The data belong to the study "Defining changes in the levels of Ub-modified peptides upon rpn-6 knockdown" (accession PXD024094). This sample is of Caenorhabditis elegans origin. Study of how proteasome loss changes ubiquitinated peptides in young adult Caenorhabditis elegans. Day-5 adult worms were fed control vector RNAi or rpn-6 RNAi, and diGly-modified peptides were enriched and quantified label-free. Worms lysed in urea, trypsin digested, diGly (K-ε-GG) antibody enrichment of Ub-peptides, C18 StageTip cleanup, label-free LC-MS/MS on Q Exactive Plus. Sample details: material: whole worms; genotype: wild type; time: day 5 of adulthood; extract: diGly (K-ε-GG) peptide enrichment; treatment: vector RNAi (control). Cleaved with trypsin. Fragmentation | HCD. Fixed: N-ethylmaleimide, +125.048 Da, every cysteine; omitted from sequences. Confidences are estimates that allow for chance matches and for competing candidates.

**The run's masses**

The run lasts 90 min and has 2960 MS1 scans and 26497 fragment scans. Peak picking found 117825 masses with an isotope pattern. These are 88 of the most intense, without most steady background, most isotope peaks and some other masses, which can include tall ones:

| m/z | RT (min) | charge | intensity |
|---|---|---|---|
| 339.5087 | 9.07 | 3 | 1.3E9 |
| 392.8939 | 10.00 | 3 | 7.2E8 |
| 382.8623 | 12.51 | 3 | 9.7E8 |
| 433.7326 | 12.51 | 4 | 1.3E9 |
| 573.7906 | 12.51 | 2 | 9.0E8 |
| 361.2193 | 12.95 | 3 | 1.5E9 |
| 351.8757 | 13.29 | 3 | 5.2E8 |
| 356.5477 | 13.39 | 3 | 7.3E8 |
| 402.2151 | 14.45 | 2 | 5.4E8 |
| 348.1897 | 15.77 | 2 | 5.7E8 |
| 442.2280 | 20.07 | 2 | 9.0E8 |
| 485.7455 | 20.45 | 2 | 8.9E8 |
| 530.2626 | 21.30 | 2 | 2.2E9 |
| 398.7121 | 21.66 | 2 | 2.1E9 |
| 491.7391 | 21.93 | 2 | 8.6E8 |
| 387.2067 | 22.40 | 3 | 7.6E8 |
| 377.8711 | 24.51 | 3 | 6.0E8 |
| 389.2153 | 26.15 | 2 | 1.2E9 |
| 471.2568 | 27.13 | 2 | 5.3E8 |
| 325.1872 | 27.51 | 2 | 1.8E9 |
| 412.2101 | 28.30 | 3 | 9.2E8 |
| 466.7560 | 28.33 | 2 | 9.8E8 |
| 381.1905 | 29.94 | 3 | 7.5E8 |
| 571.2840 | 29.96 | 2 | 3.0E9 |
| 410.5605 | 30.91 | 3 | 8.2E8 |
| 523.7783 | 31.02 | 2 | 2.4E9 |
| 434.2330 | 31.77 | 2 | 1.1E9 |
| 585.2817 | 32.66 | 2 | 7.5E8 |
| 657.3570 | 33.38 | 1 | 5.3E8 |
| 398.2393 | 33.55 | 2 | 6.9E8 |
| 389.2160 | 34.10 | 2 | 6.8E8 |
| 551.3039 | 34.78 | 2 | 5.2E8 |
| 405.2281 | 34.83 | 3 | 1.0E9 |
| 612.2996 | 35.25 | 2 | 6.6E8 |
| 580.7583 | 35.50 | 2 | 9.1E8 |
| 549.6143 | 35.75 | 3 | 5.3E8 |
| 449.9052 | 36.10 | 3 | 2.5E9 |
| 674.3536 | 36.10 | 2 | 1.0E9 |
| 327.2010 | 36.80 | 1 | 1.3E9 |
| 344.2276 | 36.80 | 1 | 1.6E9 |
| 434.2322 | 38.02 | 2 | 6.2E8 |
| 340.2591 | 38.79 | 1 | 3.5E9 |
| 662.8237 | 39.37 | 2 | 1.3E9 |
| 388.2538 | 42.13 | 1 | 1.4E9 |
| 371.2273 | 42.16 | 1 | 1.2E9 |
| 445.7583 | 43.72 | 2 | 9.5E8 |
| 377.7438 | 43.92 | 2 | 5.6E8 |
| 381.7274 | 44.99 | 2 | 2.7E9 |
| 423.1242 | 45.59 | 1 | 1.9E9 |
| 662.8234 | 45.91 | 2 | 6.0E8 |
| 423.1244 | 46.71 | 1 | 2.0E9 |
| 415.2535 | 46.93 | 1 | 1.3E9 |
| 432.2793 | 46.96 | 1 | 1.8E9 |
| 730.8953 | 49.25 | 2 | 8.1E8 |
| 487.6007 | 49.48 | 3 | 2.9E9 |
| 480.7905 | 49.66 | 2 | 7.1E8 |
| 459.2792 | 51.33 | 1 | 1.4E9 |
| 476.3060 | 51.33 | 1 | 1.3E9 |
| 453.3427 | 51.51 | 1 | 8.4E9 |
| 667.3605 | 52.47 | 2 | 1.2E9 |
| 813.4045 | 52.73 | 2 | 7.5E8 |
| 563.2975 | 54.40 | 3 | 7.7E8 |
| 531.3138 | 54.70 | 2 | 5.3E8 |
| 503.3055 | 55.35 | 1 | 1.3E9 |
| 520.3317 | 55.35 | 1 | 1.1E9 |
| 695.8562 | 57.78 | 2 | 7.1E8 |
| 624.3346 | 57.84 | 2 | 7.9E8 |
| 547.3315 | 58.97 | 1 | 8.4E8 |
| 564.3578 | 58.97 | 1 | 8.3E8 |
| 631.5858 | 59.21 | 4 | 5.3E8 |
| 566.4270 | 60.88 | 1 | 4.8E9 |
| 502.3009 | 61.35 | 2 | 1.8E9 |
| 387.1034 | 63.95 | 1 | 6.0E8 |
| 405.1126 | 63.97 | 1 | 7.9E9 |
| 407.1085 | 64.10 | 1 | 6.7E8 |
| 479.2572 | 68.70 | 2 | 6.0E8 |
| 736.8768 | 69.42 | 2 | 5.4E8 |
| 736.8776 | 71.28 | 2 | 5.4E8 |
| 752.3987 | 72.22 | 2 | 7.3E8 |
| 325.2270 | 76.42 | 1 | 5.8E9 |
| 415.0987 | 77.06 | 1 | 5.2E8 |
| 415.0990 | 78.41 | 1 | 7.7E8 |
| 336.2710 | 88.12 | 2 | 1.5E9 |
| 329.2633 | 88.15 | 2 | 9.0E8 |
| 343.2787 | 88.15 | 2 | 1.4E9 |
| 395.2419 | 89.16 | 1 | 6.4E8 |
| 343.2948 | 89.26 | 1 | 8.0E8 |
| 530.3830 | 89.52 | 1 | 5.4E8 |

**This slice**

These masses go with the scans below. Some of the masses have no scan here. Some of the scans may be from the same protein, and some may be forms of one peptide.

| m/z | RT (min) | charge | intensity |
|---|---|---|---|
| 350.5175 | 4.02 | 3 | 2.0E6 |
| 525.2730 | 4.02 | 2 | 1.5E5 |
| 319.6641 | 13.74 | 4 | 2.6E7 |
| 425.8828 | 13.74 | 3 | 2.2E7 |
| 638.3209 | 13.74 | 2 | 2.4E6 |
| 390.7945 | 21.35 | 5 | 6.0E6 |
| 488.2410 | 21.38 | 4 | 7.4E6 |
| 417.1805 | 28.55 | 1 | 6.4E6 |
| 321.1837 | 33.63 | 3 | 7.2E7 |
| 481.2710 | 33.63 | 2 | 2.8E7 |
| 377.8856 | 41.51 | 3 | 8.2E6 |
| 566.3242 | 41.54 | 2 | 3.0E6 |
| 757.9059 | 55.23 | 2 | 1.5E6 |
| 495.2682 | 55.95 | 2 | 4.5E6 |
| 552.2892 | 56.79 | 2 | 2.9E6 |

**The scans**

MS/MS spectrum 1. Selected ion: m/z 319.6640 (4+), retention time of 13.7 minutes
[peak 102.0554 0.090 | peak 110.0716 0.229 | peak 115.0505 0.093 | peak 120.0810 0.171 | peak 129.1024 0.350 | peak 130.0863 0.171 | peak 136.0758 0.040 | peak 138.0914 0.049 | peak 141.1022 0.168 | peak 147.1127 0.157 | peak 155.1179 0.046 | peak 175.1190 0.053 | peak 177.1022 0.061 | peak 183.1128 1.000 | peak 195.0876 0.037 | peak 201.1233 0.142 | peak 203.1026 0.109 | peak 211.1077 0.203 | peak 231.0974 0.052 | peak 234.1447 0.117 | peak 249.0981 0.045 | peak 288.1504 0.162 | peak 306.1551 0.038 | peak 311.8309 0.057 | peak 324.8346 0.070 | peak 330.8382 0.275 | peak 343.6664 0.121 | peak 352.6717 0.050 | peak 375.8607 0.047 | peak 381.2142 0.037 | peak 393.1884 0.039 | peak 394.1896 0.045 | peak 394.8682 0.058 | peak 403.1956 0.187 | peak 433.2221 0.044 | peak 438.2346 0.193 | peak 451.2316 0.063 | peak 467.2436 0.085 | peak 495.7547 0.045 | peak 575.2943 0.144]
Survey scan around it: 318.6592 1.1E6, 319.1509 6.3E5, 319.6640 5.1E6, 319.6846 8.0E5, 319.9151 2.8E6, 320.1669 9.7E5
Sequences that fit: {"EVK[+114.0429]TEHGFSK": "almost certain, 99%"}
Peak annotations:
- a1, 102.0554
- imm(H), 110.0716
- imm(F), 120.0810
- y1-H2O, 129.1024
- y1-NH3, 130.0863
- y1, 147.1127
- internal-HG, 195.0876
- a2, 201.1233
- internal-TE-CO, 203.1026
- b2-H2O, 211.1077
- internal-TE, 231.0974
- y2, 234.1447
- y5^2+, 288.1504
- y6-H2O^2+, 343.6664
- y6^2+, 352.6717
- y3, 381.2142
- y7-H2O^2+, 394.1896
- y7^2+, 403.1956
- y4, 438.2346
- y5, 575.2943

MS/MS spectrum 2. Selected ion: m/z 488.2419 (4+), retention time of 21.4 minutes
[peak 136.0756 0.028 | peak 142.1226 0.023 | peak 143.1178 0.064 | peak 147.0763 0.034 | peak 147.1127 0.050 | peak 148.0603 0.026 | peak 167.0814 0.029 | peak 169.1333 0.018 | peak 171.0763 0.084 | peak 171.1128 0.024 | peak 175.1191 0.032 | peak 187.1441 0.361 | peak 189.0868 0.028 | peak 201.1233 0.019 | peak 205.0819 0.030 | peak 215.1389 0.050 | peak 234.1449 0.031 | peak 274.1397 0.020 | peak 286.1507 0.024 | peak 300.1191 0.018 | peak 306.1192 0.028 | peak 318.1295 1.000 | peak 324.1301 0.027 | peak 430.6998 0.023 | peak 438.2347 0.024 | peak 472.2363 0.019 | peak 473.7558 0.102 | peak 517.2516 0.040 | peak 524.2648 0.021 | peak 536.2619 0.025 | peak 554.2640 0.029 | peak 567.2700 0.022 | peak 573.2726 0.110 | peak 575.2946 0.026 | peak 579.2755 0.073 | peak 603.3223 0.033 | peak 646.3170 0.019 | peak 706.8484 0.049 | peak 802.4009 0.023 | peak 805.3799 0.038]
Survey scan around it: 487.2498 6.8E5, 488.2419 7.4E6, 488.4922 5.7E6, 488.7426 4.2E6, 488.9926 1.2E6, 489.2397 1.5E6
Relative to scan 1, this peptide measures about 674.31 Da heavier. The peaks in common include that scan's y1, y2, y4 and y5.
Sequences that fit: {"TIEGHHEVK[+114.0429]TEHGFSK": "almost certain, 99%"}
Peak annotations:
- y1, 147.1127
- a2, 187.1441
- b2, 215.1389
- y2, 234.1449
- internal-EGH-H2O, 306.1192
- internal-EGH, 324.1301
- y4, 438.2347
- y12^3+, 517.2516
- y8^2+, 524.2648
- y13^3+, 536.2619
- y5, 575.2946
- y14^3+, 579.2755
- y11^2+, 706.8484
- y7, 805.3799

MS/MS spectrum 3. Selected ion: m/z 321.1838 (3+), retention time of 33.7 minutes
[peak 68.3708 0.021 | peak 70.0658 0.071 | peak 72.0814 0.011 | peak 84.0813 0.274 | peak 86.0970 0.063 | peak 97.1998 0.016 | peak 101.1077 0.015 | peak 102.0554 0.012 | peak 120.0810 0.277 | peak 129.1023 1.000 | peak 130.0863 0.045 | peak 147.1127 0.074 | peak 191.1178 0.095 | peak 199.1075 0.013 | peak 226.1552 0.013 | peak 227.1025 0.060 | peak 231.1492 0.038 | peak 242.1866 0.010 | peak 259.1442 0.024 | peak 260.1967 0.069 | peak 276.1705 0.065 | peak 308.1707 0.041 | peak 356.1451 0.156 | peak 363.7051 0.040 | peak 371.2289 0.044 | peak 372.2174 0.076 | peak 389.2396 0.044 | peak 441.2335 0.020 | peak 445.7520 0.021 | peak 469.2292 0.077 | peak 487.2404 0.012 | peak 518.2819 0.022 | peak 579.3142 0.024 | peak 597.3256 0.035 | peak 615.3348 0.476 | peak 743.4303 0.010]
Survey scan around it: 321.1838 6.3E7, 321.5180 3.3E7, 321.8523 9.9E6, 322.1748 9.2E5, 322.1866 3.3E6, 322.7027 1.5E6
Sequences that fit: {"AFKPEELK": "almost certain, 99%"}
Peak annotations:
- imm(P), 70.0658
- imm(K-NH3), 84.0813
- imm(L/I), 86.0970
- imm(K), 101.1077
- imm(E), 102.0554
- imm(F), 120.0810
- y1-H2O, 129.1023
- y1-NH3, 130.0863
- y1, 147.1127
- a2, 191.1178
- internal-PE-CO, 199.1075
- internal-KP, 226.1552
- internal-PE, 227.1025
- y2-H2O, 242.1866
- y2, 260.1967
- internal-FK, 276.1705
- y5^2+, 308.1707
- internal-PEE, 356.1451
- y6-NH3^2+, 363.7051
- y3-H2O, 371.2289
- y6^2+, 372.2174
- y3, 389.2396
- y7^2+, 445.7520
- internal-PEEL, 469.2292
- y4, 518.2819
- y5-H2O, 597.3256
- y5, 615.3348
- y6, 743.4303

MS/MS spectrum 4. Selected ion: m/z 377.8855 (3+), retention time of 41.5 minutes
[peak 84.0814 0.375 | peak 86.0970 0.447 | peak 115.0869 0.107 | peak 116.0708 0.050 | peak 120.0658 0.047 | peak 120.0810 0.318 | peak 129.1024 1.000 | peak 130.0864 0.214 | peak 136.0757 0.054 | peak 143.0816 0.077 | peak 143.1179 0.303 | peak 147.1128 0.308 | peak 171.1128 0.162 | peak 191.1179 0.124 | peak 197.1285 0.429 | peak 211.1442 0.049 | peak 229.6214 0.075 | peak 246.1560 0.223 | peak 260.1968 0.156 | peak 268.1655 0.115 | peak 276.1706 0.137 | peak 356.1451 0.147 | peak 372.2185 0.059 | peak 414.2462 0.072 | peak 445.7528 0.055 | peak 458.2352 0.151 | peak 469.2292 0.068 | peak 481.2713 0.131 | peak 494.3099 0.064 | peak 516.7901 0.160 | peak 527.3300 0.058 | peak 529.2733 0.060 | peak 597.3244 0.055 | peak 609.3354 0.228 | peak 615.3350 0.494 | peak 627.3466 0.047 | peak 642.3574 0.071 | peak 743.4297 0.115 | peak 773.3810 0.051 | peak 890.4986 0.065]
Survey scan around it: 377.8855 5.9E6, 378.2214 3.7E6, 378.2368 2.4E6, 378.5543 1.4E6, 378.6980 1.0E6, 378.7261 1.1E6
Against scan 3, this peptide measures about 170.11 Da heavier. Recurring here: that scan's y1, y2, y5, y6, y6^2+ and y7^2+.
Sequences that fit: {"VAAFKPEELK": "almost certain, 99%"}
Peak annotations:
- imm(K-NH3), 84.0814
- imm(L/I), 86.0970
- internal-AA-CO, 115.0869
- imm(F), 120.0810
- y1-H2O, 129.1024
- y1-NH3, 130.0864
- internal-AA, 143.0816
- a2, 143.1179
- y1, 147.1128
- b2, 171.1128
- y2, 260.1968
- internal-FK, 276.1706
- internal-PEE, 356.1451
- y6^2+, 372.2185
- y7^2+, 445.7528
- internal-PEEL, 469.2292
- y8^2+, 481.2713
- y9^2+, 516.7901
- y5-H2O, 597.3244
- y5, 615.3350
- y6, 743.4297
- y7, 890.4986

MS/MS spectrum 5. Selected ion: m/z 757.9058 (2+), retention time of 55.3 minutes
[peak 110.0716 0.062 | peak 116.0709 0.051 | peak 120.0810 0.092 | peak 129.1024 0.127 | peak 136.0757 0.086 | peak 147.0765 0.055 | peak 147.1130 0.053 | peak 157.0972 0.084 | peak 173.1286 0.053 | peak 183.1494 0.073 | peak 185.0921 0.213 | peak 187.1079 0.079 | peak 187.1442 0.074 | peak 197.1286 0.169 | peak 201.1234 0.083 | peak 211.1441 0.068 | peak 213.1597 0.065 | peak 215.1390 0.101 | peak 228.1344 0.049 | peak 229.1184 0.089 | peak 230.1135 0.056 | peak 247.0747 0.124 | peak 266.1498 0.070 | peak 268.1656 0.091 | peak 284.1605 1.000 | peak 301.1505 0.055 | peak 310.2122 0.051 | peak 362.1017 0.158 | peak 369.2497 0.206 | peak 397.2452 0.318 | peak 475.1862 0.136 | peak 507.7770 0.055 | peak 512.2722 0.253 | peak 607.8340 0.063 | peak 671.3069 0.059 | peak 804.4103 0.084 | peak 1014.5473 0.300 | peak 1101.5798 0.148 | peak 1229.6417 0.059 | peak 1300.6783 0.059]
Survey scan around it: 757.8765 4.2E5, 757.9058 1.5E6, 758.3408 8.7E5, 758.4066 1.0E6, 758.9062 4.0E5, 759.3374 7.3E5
Sequences that fit: {"LTAGASPISDVDLQK": "highly likely, 90%"}
Peak annotations:
- y1-H2O, 129.1024
- y1, 147.1130
- a2, 187.1442
- b2-H2O, 197.1286
- b2, 215.1390
- internal-TAG, 230.1135
- b3-H2O, 268.1656
- internal-TAGA, 301.1505
- y9^2+, 507.7770
- internal-PISDV, 512.2722
- y7, 804.4103
- y9, 1014.5473
- y10, 1101.5798
- y12, 1229.6417
- y13, 1300.6783

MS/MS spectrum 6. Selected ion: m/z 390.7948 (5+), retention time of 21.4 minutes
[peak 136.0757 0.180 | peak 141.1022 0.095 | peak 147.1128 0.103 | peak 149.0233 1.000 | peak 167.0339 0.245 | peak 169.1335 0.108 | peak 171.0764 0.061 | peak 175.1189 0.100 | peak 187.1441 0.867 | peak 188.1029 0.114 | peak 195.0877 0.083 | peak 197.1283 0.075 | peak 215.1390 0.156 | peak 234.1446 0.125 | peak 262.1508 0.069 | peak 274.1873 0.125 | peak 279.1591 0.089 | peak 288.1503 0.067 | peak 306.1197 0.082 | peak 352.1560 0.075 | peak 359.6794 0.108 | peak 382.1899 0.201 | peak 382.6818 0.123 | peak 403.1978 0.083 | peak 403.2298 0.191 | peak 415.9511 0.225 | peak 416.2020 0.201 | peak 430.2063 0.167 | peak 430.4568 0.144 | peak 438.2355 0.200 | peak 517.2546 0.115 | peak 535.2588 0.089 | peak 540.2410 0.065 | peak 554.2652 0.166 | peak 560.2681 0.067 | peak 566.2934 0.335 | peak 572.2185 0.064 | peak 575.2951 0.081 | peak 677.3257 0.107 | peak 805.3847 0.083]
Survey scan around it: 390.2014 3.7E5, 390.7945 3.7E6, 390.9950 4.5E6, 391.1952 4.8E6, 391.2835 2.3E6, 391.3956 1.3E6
The same neutral mass as scan 2, in a different charge state and at about the same time. Recurring here: that scan's b2, y1, y2, y4, y5, y7 and y12^3+.
Sequences that fit: {"TIEGHHEVK[+114.0429]TEHGFSK": "highly likely, 90%"}
Peak annotations:
- y1, 147.1128
- a2, 187.1441
- b2-H2O, 197.1283
- b2, 215.1390
- y2, 234.1446
- y5^2+, 288.1503
- y7^2+, 403.1978
- y4, 438.2355
- y12^3+, 517.2546
- y5, 575.2951
- y7, 805.3847

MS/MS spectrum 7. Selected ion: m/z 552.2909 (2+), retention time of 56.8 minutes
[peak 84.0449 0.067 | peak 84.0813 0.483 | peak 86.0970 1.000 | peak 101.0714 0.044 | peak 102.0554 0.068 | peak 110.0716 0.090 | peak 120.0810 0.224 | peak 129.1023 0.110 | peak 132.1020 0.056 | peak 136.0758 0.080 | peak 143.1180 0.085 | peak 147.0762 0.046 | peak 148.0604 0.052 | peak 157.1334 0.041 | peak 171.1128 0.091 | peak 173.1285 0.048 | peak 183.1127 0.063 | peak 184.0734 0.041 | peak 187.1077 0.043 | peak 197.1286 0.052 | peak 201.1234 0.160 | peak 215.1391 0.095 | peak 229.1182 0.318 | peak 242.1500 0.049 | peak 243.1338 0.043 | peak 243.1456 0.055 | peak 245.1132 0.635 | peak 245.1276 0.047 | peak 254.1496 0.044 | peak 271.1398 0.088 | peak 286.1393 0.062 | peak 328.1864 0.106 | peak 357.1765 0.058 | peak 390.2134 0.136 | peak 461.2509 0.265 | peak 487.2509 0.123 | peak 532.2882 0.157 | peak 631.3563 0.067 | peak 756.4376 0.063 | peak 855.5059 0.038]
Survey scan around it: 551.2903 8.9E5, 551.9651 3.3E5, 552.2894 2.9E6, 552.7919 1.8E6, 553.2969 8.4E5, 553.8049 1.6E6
Sequences that fit: {"LDVAAFK[+114.0429]PE": "almost certain, 99%"}
Peak annotations:
- imm(E-H2O), 84.0449
- imm(L/I), 86.0970
- imm(E), 102.0554
- imm(F), 120.0810
- internal-VA-CO, 143.1180
- y1, 148.0604
- internal-VA, 171.1128
- a2, 201.1234
- b2, 229.1182
- internal-VAA, 242.1500
- y2, 245.1132
- internal-DVA, 286.1393
- b3, 328.1864
- internal-DVAA, 357.1765
- internal-FK[+114.0429], 390.2134
- internal-AFK[+114.0429], 461.2509
- y3, 487.2509
- internal-AAFK[+114.0429], 532.2882

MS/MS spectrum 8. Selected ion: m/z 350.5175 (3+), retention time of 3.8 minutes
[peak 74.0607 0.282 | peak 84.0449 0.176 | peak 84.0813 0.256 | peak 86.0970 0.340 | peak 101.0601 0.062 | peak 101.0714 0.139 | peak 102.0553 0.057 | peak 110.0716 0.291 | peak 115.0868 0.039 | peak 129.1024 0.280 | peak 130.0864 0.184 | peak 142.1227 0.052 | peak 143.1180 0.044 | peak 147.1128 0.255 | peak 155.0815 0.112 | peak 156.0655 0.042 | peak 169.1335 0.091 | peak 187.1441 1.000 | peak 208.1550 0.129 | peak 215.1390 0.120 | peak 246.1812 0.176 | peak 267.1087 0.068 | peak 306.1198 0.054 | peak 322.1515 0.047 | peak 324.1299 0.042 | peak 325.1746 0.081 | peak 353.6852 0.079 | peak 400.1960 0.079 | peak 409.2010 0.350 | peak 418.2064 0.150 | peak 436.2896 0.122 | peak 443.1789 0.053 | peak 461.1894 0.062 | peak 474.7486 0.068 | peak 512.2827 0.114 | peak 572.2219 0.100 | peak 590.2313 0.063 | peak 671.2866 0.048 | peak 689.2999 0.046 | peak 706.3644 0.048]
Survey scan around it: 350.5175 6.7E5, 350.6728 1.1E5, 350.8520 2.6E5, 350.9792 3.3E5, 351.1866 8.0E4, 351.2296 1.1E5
Relative to scan 2, this peptide measures about 900.41 Da lighter. Recurring here: that scan's b2 and y1. Shifted by that mass, divided by the ion's charge: scan 2's y8^2+ to 74.0607 (y1^2+ here).
Sequences that fit: {"TIEGHHEVK": "almost certain, 99%"}
Peak annotations:
- y1^2+, 74.0607
- imm(E-H2O), 84.0449
- imm(K-NH3), 84.0813
- imm(L/I), 86.0970
- imm(E), 102.0553
- imm(H), 110.0716
- y1-H2O, 129.1024
- y1-NH3, 130.0864
- y1, 147.1128
- a2, 187.1441
- b2, 215.1390
- y2, 246.1812
- internal-HE, 267.1087
- internal-EGH-H2O, 306.1198
- internal-EGH, 324.1299
- y5^2+, 325.1746
- y6^2+, 353.6852
- y7-H2O^2+, 409.2010
- y7^2+, 418.2064
- internal-EGHH, 461.1894
- y8^2+, 474.7486
- y4, 512.2827
- y6, 706.3644

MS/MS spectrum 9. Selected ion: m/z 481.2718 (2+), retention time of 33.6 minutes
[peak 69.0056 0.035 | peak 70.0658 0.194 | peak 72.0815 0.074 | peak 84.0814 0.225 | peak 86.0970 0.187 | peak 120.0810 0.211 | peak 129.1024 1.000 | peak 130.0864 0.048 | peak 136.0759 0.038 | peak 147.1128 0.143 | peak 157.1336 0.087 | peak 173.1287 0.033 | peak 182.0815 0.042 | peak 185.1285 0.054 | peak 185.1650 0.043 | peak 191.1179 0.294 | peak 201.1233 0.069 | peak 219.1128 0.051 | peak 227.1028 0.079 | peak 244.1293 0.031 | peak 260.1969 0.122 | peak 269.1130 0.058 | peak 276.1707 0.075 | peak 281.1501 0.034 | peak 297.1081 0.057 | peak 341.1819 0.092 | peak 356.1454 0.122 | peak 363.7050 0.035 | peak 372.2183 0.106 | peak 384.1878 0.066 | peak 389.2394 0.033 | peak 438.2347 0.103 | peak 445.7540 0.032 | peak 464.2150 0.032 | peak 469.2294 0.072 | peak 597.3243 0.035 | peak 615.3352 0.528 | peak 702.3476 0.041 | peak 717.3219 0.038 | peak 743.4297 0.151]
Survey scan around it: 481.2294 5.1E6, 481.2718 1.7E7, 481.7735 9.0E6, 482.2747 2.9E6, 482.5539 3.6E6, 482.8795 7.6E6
Same neutral mass as scan 3, at another charge and at about the same time. Recurring here: that scan's y1, y2, y3, y5, y6, y6^2+ and y7^2+.
Sequences that fit: {"AFKPEELK": "almost certain, 99%"}
Peak annotations:
- imm(P), 70.0658
- imm(K-NH3), 84.0814
- imm(L/I), 86.0970
- imm(F), 120.0810
- y1-H2O, 129.1024
- y1-NH3, 130.0864
- y1, 147.1128
- a2, 191.1179
- b2, 219.1128
- internal-PE, 227.1028
- y2, 260.1969
- internal-FK, 276.1707
- internal-PEE, 356.1454
- y6-NH3^2+, 363.7050
- y6^2+, 372.2183
- y3, 389.2394
- y7^2+, 445.7540
- internal-PEEL, 469.2294
- y5-H2O, 597.3243
- y5, 615.3352
- b6, 702.3476
- y6, 743.4297

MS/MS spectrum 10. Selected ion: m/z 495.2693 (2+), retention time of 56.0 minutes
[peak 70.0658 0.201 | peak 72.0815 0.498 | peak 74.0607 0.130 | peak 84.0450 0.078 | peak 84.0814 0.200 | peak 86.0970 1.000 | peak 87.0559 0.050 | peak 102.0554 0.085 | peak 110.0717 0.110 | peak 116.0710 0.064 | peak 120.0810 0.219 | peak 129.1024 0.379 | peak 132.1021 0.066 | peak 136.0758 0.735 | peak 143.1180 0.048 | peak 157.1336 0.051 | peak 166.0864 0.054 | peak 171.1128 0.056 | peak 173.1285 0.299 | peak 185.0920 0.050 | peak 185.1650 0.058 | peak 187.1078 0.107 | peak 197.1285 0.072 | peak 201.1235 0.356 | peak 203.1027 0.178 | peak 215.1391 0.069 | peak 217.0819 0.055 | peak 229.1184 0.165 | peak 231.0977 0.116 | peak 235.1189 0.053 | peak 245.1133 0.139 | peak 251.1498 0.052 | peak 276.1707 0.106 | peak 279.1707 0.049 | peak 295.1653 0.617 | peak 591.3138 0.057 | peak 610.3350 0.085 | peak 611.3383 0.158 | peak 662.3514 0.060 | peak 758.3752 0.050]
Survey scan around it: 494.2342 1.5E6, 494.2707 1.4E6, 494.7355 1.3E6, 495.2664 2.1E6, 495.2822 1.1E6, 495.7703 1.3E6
Sequences that fit: {"LDVAAFKPE": "more likely than not, 70%"}
Peak annotations:
- imm(P), 70.0658
- imm(V), 72.0815
- imm(E-H2O), 84.0450
- imm(K-NH3), 84.0814
- imm(L/I), 86.0970
- imm(E), 102.0554
- imm(F), 120.0810
- a2, 201.1235
- b2, 229.1184
- y2, 245.1133
- y5, 591.3138
- y6, 662.3514

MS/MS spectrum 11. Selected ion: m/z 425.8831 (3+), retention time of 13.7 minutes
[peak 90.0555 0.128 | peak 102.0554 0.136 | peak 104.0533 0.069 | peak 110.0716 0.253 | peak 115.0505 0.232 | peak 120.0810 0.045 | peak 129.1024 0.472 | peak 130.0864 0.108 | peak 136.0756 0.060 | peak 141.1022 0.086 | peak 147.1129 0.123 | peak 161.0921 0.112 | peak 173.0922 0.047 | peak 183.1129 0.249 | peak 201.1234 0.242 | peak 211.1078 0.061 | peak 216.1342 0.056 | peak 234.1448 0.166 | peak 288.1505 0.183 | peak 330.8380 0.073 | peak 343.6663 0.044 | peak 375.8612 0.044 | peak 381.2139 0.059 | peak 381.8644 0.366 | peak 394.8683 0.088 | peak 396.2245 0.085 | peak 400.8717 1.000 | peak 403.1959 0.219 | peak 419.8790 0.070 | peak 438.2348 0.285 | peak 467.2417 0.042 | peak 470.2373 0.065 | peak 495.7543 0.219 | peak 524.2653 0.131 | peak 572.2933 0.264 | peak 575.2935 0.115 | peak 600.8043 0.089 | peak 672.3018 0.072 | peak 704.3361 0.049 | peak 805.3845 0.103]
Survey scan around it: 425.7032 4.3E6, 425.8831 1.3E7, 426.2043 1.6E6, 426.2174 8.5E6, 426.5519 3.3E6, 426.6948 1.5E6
Same neutral mass as scan 1, in a different charge state and at about the same time. The peaks in common include scan 1's y1, y2, y3, y4, y5, y5^2+ and y7^2+.
Sequences that fit: {"EVK[+114.0429]TEHGFSK": "almost certain, 99%"}
Peak annotations:
- a1, 102.0554
- imm(H), 110.0716
- imm(F), 120.0810
- y1-H2O, 129.1024
- y1-NH3, 130.0864
- y1, 147.1129
- a2, 201.1234
- b2-H2O, 211.1078
- y2-H2O, 216.1342
- y2, 234.1448
- y5^2+, 288.1505
- y6-H2O^2+, 343.6663
- y3, 381.2139
- y7^2+, 403.1959
- precursor-H2O^3+, 419.8790
- y4, 438.2348
- y8^2+, 524.2653
- y5, 575.2935
- y6, 704.3361
- y7, 805.3845

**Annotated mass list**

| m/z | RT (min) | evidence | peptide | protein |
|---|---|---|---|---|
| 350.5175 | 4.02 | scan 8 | TIEGHHEVK | sip-1 |
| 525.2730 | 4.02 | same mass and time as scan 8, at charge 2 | TIEGHHEVK | sip-1 |
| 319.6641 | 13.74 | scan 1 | EVK[+114.0429]TEHGFSK | sip-1 |
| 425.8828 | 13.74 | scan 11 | EVK[+114.0429]TEHGFSK | sip-1 |
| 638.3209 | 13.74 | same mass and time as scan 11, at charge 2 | EVK[+114.0429]TEHGFSK | sip-1 |
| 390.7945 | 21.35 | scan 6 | TIEGHHEVK[+114.0429]TEHGFSK | sip-1 |
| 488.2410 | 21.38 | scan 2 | TIEGHHEVK[+114.0429]TEHGFSK | sip-1 |
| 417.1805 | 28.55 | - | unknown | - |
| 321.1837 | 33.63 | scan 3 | AFKPEELK | sip-1 |
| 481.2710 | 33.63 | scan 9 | AFKPEELK | sip-1 |
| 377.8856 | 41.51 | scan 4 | VAAFKPEELK | sip-1 |
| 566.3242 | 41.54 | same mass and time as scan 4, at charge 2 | VAAFKPEELK | sip-1 |
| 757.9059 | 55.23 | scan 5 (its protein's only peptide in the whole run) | LTAGASPISDVDLQK | F07F6.4 (rests on one peptide) |
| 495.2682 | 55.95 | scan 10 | LDVAAFKPE (uncertain) | sip-1, if the peptide is right |
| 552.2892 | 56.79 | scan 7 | LDVAAFK[+114.0429]PE | sip-1 |

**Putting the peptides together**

- Scans 1, 2, 3, 4, 6, 7, 8, 9 and 11: 6 peptides of Stress-induced protein 1 (sip-1, Q20363). These scans cover residues 57-68 and 77-92 of its 159 residues. Scan 10 may belong here too.